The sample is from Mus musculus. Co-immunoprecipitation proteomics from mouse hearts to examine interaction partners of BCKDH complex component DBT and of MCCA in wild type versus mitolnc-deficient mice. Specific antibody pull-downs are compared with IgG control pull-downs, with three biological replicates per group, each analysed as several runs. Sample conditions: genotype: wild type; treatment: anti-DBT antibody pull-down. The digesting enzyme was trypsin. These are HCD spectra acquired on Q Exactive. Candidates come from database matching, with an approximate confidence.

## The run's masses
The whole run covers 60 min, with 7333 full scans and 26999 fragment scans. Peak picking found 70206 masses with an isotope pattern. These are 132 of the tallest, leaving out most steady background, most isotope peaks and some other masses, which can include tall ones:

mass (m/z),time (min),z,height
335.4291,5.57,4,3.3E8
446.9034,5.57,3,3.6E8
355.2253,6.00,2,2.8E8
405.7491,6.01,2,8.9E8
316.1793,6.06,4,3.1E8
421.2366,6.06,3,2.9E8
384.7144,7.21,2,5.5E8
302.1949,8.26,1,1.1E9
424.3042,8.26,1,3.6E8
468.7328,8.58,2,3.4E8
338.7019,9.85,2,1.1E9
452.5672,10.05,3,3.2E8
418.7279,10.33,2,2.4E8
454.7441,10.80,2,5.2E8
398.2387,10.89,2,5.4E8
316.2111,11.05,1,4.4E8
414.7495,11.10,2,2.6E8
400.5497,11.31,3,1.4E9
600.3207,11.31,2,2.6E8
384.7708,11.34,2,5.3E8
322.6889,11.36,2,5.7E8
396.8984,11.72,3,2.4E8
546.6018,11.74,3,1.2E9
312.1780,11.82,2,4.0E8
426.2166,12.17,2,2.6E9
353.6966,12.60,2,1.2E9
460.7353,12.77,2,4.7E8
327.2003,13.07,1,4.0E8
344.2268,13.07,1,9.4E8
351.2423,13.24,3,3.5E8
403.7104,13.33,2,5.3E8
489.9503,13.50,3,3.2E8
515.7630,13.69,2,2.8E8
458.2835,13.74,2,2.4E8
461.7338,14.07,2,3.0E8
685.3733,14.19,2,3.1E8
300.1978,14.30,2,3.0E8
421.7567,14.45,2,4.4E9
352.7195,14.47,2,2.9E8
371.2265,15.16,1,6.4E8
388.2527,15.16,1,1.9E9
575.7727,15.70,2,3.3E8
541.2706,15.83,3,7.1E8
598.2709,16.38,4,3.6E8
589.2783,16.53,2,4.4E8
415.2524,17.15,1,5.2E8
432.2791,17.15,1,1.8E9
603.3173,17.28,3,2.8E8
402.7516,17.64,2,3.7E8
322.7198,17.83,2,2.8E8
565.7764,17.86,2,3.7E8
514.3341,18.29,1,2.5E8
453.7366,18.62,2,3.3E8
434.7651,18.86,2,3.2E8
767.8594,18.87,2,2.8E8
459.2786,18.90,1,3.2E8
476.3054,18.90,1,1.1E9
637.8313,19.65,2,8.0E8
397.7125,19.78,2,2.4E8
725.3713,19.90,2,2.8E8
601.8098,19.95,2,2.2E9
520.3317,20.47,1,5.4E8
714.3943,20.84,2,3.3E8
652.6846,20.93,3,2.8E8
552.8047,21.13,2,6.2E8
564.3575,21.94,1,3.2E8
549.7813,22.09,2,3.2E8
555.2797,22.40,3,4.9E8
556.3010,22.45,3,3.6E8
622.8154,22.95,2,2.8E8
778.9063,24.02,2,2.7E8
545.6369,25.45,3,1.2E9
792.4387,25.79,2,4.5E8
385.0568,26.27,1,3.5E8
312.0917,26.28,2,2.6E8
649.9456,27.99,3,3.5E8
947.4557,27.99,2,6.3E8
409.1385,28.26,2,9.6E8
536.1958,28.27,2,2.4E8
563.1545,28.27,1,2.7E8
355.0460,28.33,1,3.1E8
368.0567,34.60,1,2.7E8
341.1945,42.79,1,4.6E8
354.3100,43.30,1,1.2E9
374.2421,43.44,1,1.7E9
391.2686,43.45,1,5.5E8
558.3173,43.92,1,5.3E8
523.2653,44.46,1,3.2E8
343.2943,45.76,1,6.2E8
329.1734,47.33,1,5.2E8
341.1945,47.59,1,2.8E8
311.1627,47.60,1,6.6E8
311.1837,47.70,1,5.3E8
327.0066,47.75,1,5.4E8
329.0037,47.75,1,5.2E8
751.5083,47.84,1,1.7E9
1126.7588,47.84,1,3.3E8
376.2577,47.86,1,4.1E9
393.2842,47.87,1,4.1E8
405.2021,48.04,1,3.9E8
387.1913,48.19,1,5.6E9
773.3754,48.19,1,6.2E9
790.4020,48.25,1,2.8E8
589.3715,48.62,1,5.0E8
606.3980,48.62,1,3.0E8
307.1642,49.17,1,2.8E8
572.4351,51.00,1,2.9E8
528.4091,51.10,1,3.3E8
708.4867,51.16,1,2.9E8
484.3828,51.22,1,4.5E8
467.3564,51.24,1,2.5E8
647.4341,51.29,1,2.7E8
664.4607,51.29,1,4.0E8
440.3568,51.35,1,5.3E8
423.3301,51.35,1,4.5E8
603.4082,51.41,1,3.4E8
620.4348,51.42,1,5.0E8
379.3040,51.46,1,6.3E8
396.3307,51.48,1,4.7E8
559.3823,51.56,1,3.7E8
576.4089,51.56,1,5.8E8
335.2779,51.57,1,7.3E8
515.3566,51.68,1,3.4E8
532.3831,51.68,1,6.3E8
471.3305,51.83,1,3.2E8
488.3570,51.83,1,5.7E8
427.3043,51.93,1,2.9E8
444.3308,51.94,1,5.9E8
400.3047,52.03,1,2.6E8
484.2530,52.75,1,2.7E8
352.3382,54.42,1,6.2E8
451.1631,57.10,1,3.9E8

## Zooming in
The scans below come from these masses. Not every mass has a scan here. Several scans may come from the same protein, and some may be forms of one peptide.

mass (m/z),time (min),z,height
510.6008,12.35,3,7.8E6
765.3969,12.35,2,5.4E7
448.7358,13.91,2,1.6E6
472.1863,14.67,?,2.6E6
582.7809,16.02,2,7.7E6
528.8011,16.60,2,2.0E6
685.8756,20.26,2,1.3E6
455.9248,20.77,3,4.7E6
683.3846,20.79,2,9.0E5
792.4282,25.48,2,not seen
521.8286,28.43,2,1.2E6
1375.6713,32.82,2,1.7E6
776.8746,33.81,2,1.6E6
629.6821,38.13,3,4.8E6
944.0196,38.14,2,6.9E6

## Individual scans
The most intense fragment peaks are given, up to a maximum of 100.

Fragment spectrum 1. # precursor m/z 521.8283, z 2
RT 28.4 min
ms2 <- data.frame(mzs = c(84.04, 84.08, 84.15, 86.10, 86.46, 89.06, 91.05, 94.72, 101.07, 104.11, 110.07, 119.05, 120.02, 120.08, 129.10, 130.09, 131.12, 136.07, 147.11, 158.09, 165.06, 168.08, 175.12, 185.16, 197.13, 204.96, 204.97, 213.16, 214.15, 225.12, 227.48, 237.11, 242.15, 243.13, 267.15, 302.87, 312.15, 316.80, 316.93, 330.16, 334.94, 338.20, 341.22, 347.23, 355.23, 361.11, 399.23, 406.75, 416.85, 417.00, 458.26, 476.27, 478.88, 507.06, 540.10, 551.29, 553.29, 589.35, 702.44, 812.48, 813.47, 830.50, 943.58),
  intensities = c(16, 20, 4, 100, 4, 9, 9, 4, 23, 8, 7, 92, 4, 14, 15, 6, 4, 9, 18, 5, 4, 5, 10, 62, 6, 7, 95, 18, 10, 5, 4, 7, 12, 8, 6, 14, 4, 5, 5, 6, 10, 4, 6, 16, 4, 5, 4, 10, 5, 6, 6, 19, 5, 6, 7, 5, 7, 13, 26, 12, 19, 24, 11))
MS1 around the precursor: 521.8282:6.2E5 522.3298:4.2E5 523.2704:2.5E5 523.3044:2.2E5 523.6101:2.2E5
Ions assigned:
ion	m/z
y1 +K	147.11
y3 +SL	347.23
y4 +E	476.27
y5 +L	589.35
y6 +L	702.44
y7 +Q	830.50
y8 +L	943.58
b2 +VL	213.16
b3 +Q	341.22
y1-H2O	129.10
y1-NH3	130.09
y4-H2O	458.26
y7-H2O	812.48
y7-NH3	813.47
y7-H2O^2	406.75
a2	185.16
LQ-CO internal	214.15
LE-H2O internal	225.12
LQ internal	242.15
LE internal	243.13
LES-H2O internal	312.15
LES internal	330.16
LQL internal	355.23
immonium E-H2O	84.04
immonium K-NH3	84.08
immonium L/I	86.10
immonium Q	101.07
Hits:
  VLQLLESLK (very high)
Protein: Ribonuclease inhibitor (Rnh1, Q91VI7)

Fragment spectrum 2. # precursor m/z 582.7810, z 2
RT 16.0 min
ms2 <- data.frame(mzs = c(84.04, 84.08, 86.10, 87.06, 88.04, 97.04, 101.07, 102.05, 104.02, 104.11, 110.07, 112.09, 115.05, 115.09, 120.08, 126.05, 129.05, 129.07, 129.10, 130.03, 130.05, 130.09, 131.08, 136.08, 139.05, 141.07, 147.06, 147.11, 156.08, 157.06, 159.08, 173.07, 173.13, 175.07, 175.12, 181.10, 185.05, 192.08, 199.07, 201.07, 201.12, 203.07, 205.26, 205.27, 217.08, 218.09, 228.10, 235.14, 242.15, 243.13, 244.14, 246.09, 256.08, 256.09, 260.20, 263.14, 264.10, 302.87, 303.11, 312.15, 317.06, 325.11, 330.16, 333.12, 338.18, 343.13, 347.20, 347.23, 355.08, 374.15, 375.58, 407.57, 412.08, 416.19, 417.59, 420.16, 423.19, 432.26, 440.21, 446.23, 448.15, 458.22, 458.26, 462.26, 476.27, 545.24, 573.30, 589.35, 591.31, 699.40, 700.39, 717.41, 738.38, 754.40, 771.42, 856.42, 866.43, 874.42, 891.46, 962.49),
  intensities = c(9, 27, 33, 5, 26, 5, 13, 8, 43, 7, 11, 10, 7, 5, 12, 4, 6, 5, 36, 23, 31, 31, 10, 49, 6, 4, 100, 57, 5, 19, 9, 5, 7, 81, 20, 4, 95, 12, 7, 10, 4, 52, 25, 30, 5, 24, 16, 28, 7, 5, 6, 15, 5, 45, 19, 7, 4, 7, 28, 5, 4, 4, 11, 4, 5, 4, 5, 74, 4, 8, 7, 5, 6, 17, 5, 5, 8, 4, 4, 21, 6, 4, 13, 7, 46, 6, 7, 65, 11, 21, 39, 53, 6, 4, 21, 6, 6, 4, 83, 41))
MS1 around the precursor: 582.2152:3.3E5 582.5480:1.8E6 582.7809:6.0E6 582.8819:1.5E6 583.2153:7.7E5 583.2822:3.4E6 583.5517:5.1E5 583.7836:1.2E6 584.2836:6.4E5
Ions assigned:
ion	m/z
y1 +K	147.11
y2 +L	260.20
y3 +S	347.23
y4 +E	476.27
y5 +L	589.35
y6 +Q	717.41
y7 +C[Propionamide]	891.46
y7^2	446.23
y8 +A	962.49
b2 +DS	203.07
b4 +AC[Propionamide]	448.15
y1-H2O	129.10
y1-NH3	130.09
y4-H2O	458.26
y6-H2O	699.40
y6-NH3	700.39
y7-NH3	874.42
b2-H2O	185.05
b3-H2O	256.09
a1	88.04
a2	175.07
a4	420.16
SA-CO internal	131.08
SA-H2O internal	141.07
SA internal	159.08
SL-CO internal	173.13
ES-H2O internal	199.07
SL internal	201.12
ES internal	217.08
AC[Propionamide]-CO internal	218.09
QL internal	242.15
LE internal	243.13
AC[Propionamide] internal	246.09
C[Propionamide]Q internal	303.11
LES-H2O internal	312.15
LES internal	330.16
SAC[Propionamide] internal	333.12
AC[Propionamide]Q internal	374.15
C[Propionamide]QL internal	416.19
QLES internal	458.22
C[Propionamide]QLE internal	545.24
immonium E-H2O	84.04
immonium K-NH3	84.08
immonium L/I	86.10
immonium Q	101.07
immonium E	102.05
Hits:
  DSAC[Propionamide]QLESLK (high)
Protein: Ribonuclease inhibitor (Rnh1, Q91VI7)

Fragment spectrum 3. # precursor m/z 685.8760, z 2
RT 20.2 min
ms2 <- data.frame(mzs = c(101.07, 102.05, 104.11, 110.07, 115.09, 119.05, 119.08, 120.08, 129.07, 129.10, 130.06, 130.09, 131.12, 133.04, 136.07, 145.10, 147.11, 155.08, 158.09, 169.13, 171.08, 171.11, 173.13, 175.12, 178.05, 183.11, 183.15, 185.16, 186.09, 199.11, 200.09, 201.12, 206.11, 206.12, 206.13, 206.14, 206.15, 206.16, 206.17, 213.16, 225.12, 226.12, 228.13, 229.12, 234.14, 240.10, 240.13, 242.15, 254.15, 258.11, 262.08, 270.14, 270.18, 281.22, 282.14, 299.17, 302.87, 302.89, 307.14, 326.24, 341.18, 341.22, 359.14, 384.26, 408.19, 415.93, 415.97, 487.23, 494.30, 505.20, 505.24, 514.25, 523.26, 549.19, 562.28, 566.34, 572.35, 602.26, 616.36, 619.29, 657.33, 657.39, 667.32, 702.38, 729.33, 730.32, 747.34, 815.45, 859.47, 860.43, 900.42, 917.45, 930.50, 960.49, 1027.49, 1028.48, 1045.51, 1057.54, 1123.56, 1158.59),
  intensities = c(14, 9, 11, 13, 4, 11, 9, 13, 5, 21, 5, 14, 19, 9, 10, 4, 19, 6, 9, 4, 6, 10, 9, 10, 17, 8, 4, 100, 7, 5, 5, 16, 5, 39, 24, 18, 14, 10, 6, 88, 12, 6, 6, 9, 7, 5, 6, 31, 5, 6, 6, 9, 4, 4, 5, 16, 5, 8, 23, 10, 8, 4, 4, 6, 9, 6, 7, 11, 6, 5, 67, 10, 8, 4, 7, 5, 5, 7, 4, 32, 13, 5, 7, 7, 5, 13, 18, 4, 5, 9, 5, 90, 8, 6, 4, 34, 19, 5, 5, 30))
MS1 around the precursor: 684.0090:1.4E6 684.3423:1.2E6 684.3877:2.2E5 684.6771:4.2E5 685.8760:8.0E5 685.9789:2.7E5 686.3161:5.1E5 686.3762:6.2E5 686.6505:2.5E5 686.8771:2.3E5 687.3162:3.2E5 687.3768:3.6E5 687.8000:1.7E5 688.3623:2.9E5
Ions assigned:
ion	m/z
y1 +K	147.11
y2 +C[Carbamidomethyl]	307.14
y3 +T	408.19
y4 +P	505.24
y5 +N	619.29
y6 +Q	747.34
y7 +L	860.43
y8 +G	917.45
y9 +Q	1045.51
y9^2	523.26
y10 +L	1158.59
b2 +LV	213.16
b3 +L	326.24
y1-H2O	129.10
y1-NH3	130.09
y4-H2O	487.23
y5-NH3	602.26
y6-H2O	729.33
y6-NH3	730.32
y8-NH3	900.42
y9-H2O	1027.49
y9-NH3	1028.48
y9-H2O^2	514.25
b5-NH3	494.30
a2	185.16
QG-CO internal	158.09
GL internal	171.11
QG internal	186.09
PT internal	199.11
LQ internal	242.15
TC[Carbamidomethyl] internal	262.08
LQG internal	299.17
VLQ internal	341.22
PTC[Carbamidomethyl] internal	359.14
immonium Q	101.07
immonium C(cam)	133.04
Hits:
  LVLQGLQNPTC[Carbamidomethyl]K (very high)
Protein: Ribonuclease inhibitor (Rnh1, Q91VI7)

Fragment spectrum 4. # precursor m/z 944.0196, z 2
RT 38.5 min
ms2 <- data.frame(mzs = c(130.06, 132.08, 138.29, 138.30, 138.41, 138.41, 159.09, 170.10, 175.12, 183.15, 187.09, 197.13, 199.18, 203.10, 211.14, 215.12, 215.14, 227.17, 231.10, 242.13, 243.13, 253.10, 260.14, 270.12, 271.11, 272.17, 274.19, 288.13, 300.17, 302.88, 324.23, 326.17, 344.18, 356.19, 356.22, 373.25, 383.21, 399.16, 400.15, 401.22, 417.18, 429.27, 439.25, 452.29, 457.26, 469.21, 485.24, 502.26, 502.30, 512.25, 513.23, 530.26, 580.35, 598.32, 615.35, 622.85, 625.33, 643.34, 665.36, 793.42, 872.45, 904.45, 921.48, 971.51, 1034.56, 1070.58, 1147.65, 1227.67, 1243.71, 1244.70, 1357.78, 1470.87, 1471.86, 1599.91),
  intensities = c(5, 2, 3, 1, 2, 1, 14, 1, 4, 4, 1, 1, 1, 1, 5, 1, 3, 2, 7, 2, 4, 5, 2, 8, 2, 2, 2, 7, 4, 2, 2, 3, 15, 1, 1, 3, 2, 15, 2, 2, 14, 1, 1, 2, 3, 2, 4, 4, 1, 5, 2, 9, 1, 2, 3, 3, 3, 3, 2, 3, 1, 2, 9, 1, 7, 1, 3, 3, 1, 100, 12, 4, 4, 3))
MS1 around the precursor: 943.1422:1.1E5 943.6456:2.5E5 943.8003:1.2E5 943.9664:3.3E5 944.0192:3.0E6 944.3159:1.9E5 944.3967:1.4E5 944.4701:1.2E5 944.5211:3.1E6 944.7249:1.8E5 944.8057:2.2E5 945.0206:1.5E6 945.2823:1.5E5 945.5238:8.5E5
Ions assigned:
ion	m/z
y1 +R	175.12
y2 +V	274.19
y3 +V	373.25
y4 +E	502.30
y5 +Y	665.36
y6 +Q	793.42
y7 +Q	921.48
y8 +I	1034.56
y9 +L	1147.65
y10 +P	1244.70
y10^2	622.85
y11 +L	1357.78
y12 +L	1470.87
y13 +E	1599.91
b2 +WT	288.13
b3 +E	417.18
b4 +L	530.26
b5 +L	643.34
y7-NH3	904.45
y10-NH3	1227.67
b2-H2O	270.12
b3-H2O	399.16
b4-H2O	512.25
b5-H2O	625.33
a2	260.14
a4	502.26
a5	615.35
LP-CO internal	183.15
LL-CO internal	199.18
TE-CO internal	203.10
LP internal	211.14
EL-CO internal	215.14
LL internal	227.17
TE internal	231.10
EL internal	243.13
LLP internal	324.23
TEL-H2O internal	326.17
TEL internal	344.18
ELL internal	356.22
PLIQ internal	452.29
TELL internal	457.26
immonium W	159.09
y12+i	1471.86
Hits:
  WTELLPLIQQYEVVR (very high)
Protein: Ribonuclease inhibitor (Rnh1, Q91VI7)

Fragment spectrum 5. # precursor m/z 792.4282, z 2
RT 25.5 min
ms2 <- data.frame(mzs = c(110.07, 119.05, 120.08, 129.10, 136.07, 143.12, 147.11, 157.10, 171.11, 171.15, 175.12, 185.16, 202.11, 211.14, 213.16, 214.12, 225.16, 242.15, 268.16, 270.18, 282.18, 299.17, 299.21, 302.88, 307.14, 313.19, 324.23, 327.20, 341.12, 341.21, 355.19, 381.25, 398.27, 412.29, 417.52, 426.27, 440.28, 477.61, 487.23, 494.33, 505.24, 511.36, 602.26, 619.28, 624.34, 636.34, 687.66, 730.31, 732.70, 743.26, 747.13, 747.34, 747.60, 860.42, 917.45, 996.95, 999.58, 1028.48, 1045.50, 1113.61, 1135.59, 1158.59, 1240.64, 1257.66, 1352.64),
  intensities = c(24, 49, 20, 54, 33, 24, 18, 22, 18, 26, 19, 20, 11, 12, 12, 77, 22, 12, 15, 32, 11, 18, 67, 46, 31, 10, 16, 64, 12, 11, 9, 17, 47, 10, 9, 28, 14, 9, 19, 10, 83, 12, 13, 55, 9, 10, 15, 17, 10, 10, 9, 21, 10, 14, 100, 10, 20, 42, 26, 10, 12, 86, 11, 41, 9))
Against scan 3, the neutral mass is about 213.10 Da heavier. Recurring here: scan 3's y2, y4, y5, y6, y7, y8, y9 and y10. Moved by the same mass: scan 3's b2 to 426.27 (b5 here).
Ions assigned:
ion	m/z
y1 +K	147.11
y2 +C[Carbamidomethyl]	307.14
y4 +PT	505.24
y5 +N	619.28
y6 +Q	747.34
y7 +L	860.42
y8 +G	917.45
y9 +Q	1045.50
y10 +L	1158.59
y11 +V	1257.66
b2 +GV	157.10
b3 +G	214.12
b4 +L	327.20
b5 +V	426.27
y4-H2O	487.23
y5-NH3	602.26
y6-NH3	730.31
y9-NH3	1028.48
a2	129.10
a4	299.21
a5	398.27
GL-CO internal	143.12
GL internal	171.11
LV-CO internal	185.16
LV internal	213.16
LQ internal	242.15
VGL internal	270.18
LQG internal	299.17
VLQ internal	341.21
Hits:
  GVGLVLQGLQNPTC[Carbamidomethyl]K (very high)
Protein: Ribonuclease inhibitor (Rnh1, Q91VI7)

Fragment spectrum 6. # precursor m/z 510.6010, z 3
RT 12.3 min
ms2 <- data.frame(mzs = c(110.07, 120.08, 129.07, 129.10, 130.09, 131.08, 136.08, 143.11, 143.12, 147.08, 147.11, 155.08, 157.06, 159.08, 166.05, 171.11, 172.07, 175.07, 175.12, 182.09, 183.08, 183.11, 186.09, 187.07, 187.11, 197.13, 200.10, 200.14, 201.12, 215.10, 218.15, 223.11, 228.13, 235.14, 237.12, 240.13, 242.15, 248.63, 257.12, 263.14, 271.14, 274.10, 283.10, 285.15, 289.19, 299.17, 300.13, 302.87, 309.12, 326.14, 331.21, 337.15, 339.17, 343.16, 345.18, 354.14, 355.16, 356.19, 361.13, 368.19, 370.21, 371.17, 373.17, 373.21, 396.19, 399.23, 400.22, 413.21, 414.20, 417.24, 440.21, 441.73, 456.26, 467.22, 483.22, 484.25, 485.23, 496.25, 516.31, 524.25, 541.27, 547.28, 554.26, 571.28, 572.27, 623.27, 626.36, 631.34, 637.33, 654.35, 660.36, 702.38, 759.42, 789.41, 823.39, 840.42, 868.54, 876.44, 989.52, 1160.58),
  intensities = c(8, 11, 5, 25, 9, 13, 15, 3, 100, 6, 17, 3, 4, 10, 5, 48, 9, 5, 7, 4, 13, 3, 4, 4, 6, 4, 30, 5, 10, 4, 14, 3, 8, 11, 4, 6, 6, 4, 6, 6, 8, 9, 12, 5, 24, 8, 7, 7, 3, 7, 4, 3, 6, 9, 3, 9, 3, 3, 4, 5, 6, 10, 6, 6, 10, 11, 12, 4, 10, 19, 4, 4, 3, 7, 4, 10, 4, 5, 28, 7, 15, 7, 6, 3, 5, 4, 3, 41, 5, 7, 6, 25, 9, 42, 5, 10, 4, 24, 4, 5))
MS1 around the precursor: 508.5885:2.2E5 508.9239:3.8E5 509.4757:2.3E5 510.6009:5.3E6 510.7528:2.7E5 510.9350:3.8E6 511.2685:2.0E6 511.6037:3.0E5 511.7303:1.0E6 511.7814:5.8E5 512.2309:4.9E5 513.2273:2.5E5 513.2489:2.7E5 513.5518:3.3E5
Ions assigned:
ion	m/z
y1 +K	147.11
y2 +A	218.15
y3 +A	289.19
y4 +Q	417.24
y5 +V	516.31
y6 +D	631.34
y7 +A	702.38
y8 +S	789.41
y9 +S	876.44
y10 +L	989.52
y12 +GN	1160.58
b2 +AV	171.11
b3 +A	242.15
b4 +Q	370.21
b6 +GN	541.27
b7 +L	654.35
y1-H2O	129.10
y1-NH3	130.09
y2-H2O	200.14
y2-NH3	201.12
y4-H2O	399.23
y4-NH3	400.22
b6-NH3	524.25
b7-NH3	637.33
a2	143.12
a7	626.36
SA-CO internal	131.08
SS-CO internal	147.08
SS-H2O internal	157.06
SA internal	159.08
GN internal	172.07
SS internal	175.07
QG internal	186.09
AD internal	187.07
DV-CO internal	187.11
AQ internal	200.10
DV internal	215.10
NL internal	228.13
AQG internal	257.12
QAA internal	271.14
SAD internal	274.10
GNL internal	285.15
VAQ internal	299.17
QGN internal	300.13
DVQ internal	343.16
VAQG internal	356.19
SSAD internal	361.13
AQGN internal	371.17
SADV internal	373.17
QGNL internal	413.21
ADVQ internal	414.20
Hits:
  AVAQGNLSSADVQAAK (very high)
Protein: Cytochrome b-c1 complex subunit 2, mitochondrial (Uqcrc2, Q9DB77)

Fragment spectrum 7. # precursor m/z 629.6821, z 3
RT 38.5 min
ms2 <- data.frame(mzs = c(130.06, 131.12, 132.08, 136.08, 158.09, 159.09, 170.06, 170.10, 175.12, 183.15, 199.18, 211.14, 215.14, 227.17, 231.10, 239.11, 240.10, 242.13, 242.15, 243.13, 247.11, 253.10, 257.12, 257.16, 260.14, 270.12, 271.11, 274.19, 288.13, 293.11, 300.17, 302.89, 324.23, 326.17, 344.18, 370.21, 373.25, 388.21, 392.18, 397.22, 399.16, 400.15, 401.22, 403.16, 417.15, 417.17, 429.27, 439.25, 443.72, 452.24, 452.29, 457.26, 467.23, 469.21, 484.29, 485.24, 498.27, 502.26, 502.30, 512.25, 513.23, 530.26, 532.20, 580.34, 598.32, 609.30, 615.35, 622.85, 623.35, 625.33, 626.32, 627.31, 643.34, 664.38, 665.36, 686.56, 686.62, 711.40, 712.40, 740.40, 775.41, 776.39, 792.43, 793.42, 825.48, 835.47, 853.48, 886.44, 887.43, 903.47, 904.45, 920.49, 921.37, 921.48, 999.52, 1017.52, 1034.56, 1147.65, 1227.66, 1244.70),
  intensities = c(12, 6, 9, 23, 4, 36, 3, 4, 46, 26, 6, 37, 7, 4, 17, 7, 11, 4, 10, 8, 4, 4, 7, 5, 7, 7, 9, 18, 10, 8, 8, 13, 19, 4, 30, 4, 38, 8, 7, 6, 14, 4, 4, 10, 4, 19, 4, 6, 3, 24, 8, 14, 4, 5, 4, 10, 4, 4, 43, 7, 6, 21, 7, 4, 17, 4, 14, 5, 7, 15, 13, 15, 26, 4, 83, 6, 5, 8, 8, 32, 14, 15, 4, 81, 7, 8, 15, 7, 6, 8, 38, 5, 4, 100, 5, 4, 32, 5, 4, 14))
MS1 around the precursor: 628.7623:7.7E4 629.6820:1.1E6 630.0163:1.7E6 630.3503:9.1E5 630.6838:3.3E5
Same neutral mass as scan 4, at another charge and at about the same time. Recurring here: that scan's y3, y4, y5, y6, y7, y8, y10 and y10^2.
Ions assigned:
ion	m/z
y1 +R	175.12
y2 +V	274.19
y3 +V	373.25
y4 +E	502.30
y5 +Y	665.36
y6 +Q	793.42
y7 +Q	921.48
y8 +I	1034.56
y10 +PL	1244.70
y10^2	622.85
b2 +WT	288.13
b3 +E	417.17
b4 +L	530.26
b5 +L	643.34
b6 +P	740.40
b7 +L	853.48
y1-NH3	158.09
y2-NH3	257.16
y4-H2O	484.29
y6-H2O	775.41
y6-NH3	776.39
y6-H2O^2	388.21
y7-H2O	903.47
y7-NH3	904.45
y7-H2O^2	452.24
y8-NH3	1017.52
b2-H2O	270.12
b3-H2O	399.16
b4-H2O	512.25
b5-H2O	625.33
b7-H2O	835.47
a2	260.14
a4	502.26
a5	615.35
a6	712.40
a7	825.48
LP-CO internal	183.15
LL-CO internal	199.18
LP internal	211.14
EL-CO internal	215.14
LL internal	227.17
TE internal	231.10
IQ internal	242.15
EL internal	243.13
QQ internal	257.12
YE internal	293.11
LLP internal	324.23
TEL-H2O internal	326.17
TEL internal	344.18
IQQ internal	370.21
YEV internal	392.18
PLIQ internal	452.29
TELL internal	457.26
PLIQQ internal	580.34
immonium Y	136.08
immonium W	159.09
y10^2+i	623.35
Hits:
  WTELLPLIQQYEVVR (very high)
Protein: Ribonuclease inhibitor (Rnh1, Q91VI7)

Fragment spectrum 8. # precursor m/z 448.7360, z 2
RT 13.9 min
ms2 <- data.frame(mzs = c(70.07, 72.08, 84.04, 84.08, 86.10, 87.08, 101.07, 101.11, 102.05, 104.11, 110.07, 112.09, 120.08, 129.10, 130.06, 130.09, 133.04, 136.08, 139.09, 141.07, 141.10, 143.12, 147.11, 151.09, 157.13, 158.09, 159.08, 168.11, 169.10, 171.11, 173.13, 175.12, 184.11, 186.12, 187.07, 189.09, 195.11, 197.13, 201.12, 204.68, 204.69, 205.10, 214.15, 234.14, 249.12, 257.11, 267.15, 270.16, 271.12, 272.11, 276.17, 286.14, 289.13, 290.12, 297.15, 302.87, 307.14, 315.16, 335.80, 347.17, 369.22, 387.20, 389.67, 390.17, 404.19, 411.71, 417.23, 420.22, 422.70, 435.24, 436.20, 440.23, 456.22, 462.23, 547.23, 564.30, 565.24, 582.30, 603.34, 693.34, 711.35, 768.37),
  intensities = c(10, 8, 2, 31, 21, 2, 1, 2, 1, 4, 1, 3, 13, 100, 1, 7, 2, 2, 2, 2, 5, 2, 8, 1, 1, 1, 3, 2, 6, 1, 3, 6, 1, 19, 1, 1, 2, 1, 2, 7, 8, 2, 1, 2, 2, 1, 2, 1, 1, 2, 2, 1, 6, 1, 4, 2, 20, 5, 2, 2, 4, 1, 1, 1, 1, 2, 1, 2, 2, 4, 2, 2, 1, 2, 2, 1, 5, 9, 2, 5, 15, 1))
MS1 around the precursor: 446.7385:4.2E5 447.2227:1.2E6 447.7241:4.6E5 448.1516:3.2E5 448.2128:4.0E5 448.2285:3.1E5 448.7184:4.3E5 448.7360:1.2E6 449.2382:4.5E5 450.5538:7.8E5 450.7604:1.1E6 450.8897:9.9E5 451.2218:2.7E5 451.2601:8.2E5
Ions assigned:
ion	m/z
y1 +K	147.11
y2 +C[Carbamidomethyl]	307.14
y3 +K	435.24
y4 +F	582.30
y5 +E	711.35
y6^2 +K	420.22
b2 +GK	186.12
b3 +E	315.16
b4 +F	462.23
y1-H2O	129.10
y1-NH3	130.09
y2-H2O	289.13
y2-NH3	290.12
y3-H2O	417.23
y5-H2O	693.34
y5-H2O^2	347.17
y6-NH3^2	411.71
b2-H2O	168.11
b2-NH3	169.10
b3-H2O	297.15
p-NH3^2	440.23
FKC[Carbamidomethyl] internal	436.20
EFKC[Carbamidomethyl] internal	565.24
immonium E-H2O	84.04
immonium K-NH3	84.08
immonium K	101.11
immonium E	102.05
immonium F	120.08
immonium C(cam)	133.04
Hits:
  GKEFKC[Carbamidomethyl]K (very high)

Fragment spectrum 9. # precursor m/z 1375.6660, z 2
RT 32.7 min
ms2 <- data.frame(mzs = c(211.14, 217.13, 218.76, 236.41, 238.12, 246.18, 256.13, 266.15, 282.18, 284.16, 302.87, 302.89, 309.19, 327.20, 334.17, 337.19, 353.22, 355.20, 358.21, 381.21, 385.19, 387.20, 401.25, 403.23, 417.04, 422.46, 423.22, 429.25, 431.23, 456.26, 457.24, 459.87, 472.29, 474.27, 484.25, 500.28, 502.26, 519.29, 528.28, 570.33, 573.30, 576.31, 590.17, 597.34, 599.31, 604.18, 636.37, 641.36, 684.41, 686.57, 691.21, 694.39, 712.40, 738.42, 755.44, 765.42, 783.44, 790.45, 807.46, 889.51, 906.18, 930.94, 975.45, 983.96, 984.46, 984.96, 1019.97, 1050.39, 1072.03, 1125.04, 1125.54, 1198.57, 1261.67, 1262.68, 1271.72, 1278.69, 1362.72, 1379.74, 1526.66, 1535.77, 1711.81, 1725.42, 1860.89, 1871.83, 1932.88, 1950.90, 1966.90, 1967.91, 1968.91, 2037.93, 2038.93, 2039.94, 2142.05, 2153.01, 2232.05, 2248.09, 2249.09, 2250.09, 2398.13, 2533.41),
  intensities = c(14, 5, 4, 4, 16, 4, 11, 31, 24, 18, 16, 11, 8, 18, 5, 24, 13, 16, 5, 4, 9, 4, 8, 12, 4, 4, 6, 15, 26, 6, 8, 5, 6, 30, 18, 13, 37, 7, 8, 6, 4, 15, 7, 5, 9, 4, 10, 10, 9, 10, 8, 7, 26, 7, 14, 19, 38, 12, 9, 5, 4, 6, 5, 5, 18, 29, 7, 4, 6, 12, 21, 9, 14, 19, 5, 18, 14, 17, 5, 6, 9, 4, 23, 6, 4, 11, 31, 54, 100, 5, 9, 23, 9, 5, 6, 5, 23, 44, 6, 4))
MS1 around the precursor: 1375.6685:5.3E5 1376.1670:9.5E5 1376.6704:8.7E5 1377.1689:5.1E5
Ions assigned:
ion	m/z
y2 +VK	246.18
y4 +C[Carbamidomethyl]L	519.29
y5 +G	576.31
y7 +TL	790.45
y8 +V	889.51
y12	1261.67
y13 +T	1362.72
y18	1967.91
y18^2	984.46
y19 +A	2038.93
y19^2	1019.97
y21 +PL	2249.09
y21^2	1125.04
y22^2 +F	1198.57
b3 +APS	256.13
b4 +V	355.20
b5 +F	502.26
b6 +P	599.31
b7 +L	712.40
b8 +A	783.44
b22	2232.05
y18-NH3	1950.90
y18-H2O^2	975.45
b3-H2O	238.12
b4-H2O	337.19
b5-H2O	484.25
b7-H2O	694.39
b8-H2O	765.42
a4	327.20
a5	474.27
a7	684.41
a8	755.44
PSV-H2O internal	266.15
PLA internal	282.18
PSV internal	284.16
SVF internal	334.17
FPL internal	358.21
FPLA internal	429.25
PSVF internal	431.23
PSVFP internal	528.28
PSVFPL internal	641.36
y18^2+i	984.96
y21^2+i	1125.54
y12+i	1262.68
y18+i	1968.91
y19+i	2039.94
y21+i	2250.09
Hits:
  APSVFPLAP[Oxidation]C[Carbamidomethyl]C[Carbamidomethyl]GDTPSSTVTLGC[Carbamidomethyl]LVK (moderate)

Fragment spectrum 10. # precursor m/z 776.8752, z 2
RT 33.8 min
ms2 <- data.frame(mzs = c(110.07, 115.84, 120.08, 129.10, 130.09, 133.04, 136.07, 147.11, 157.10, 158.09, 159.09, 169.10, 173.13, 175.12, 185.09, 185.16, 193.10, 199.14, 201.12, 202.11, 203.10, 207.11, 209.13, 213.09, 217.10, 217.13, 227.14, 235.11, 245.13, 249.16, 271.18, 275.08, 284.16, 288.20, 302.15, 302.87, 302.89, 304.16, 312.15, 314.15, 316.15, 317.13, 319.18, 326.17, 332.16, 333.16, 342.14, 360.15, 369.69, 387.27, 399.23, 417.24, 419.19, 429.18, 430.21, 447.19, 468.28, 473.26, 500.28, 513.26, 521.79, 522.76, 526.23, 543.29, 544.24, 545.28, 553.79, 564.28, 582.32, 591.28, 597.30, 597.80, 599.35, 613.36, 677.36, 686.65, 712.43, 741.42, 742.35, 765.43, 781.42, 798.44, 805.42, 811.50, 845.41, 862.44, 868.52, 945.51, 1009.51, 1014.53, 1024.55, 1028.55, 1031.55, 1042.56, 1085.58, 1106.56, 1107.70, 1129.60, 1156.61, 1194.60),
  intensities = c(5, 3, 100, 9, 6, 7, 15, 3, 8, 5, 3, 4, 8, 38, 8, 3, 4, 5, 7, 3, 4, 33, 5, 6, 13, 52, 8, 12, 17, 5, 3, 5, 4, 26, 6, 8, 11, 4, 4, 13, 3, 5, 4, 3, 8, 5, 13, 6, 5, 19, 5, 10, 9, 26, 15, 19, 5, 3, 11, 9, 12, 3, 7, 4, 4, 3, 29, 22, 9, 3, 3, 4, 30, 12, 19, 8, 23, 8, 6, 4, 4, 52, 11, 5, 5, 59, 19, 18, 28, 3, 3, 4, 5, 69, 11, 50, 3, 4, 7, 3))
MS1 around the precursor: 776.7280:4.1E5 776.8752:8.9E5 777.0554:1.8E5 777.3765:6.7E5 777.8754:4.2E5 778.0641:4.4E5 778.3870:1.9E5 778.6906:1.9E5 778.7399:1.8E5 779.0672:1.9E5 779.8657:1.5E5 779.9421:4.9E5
Ions assigned:
ion	m/z
y1 +R	175.12
y2 +I	288.20
y3 +E	417.24
y4 +M[Oxidation]	564.28
y5 +I	677.36
y6 +Q	805.42
y7 +G	862.44
y8 +F	1009.51
y9 +P	1106.56
y9^2	553.79
y10^2 +S	597.30
b2 +[Gln->pyro-Glu]-QT	213.09
b3 +F	360.15
b4 +S	447.19
b5 +P	544.24
y1-NH3	158.09
y2-NH3	271.18
y3-H2O	399.23
y4-CH4SO	500.28
y5-CH4SO	613.36
y6-CH4SO	741.42
y7-CH4SO	798.44
y7-NH3	845.41
y8-CH4SO	945.51
y9-CH4SO	1042.56
y9-CH4SO^2	521.79
y9-NH3^2	545.28
y10-CH4SO	1129.60
b3-H2O	342.14
b4-H2O	429.18
b5-H2O	526.23
a2	185.09
a3	332.16
a4	419.19
FS-CO internal	207.11
FS-H2O internal	217.10
PF-CO internal	217.13
FS internal	235.11
PF internal	245.13
PFG internal	302.15
FGQ internal	333.16
PFGQ internal	430.21
PFGQI internal	543.29
immonium F	120.08
y10^2+i	597.80
Hits:
  [Gln->pyro-Glu]-QTFSPFGQIM[Oxidation]EIR (very high)
Protein: Nucleolysin TIAR (Tial1, P70318) (or a close relative)

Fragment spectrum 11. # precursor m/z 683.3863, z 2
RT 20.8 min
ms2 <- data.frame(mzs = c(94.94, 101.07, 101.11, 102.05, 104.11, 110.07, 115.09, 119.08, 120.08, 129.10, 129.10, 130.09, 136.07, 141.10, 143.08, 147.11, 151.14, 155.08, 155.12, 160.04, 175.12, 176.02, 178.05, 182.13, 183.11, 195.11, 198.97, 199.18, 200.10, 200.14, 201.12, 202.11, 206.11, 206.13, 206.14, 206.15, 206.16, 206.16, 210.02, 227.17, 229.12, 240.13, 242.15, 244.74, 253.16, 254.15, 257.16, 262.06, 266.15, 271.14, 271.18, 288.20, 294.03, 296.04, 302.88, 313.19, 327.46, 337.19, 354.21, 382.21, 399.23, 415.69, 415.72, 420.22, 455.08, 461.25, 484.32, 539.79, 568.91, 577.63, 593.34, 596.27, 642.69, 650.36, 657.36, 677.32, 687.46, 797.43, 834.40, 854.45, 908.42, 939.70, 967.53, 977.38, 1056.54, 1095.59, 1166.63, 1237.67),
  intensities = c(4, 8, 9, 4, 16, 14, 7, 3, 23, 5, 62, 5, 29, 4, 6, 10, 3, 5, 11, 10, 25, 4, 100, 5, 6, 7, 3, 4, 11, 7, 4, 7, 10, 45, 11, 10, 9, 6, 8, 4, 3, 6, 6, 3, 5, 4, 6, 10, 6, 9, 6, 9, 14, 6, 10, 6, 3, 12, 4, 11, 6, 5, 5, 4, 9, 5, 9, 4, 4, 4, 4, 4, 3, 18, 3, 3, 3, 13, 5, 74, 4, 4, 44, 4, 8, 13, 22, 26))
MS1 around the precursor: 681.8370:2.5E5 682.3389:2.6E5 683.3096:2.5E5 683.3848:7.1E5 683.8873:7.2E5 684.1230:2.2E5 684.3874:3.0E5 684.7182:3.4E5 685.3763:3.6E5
Ions assigned:
ion	m/z
y1 +R	175.12
y5	593.34
y6 +G	650.36
y7 +F	797.43
y8 +G	854.45
y9 +L	967.53
y10 +Q	1095.59
y11 +A	1166.63
y12 +A	1237.67
b2 +KA	200.14
b3 +A	271.18
b4 +Q	399.23
y2-NH3	257.16
y3-NH3	420.22
b2-H2O	182.13
b2-NH3	183.11
b3-H2O	253.16
b3-NH3	254.15
b4-NH3	382.21
a1	101.11
AAQ internal	271.14
AQL internal	313.19
immonium Q	101.07
immonium F	120.08
immonium Y	136.07
Hits:
  KAAQLGFGGVYVR (very high)
Protein: Isobutyryl-CoA dehydrogenase, mitochondrial (Acad8, Q9D7B6)

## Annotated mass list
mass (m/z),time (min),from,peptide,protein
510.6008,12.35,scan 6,AVAQGNLSSADVQAAK,Uqcrc2
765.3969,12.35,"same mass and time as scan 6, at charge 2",AVAQGNLSSADVQAAK,Uqcrc2
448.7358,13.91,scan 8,GKEFKC[Carbamidomethyl]K,-
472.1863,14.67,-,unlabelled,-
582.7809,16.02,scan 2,DSAC[Propionamide]QLESLK,Rnh1
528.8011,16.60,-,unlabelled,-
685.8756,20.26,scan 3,LVLQGLQNPTC[Carbamidomethyl]K,Rnh1
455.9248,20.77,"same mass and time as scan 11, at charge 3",KAAQLGFGGVYVR,Acad8
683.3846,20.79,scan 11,KAAQLGFGGVYVR,Acad8
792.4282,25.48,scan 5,GVGLVLQGLQNPTC[Carbamidomethyl]K,Rnh1
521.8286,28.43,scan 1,VLQLLESLK,Rnh1
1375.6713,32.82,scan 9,APSVFPLAP[Oxidation]C[Carbamidomethyl]C[Carbamidomethyl]GDTPSSTVTLGC[Carbamidomethyl]LVK (uncertain),-
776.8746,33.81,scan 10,[Gln->pyro-Glu]-QTFSPFGQIM[Oxidation]EIR,Tial1 (or a close relative)
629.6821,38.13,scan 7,WTELLPLIQQYEVVR,Rnh1
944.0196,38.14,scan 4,WTELLPLIQQYEVVR,Rnh1

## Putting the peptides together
- Scans 1, 2, 3, 4, 5 and 7: 5 peptides of Ribonuclease inhibitor (Rnh1, Q91VI7). These scans cover residues 15-29, 67-81, 191-200 and 410-418 of its 456 residues.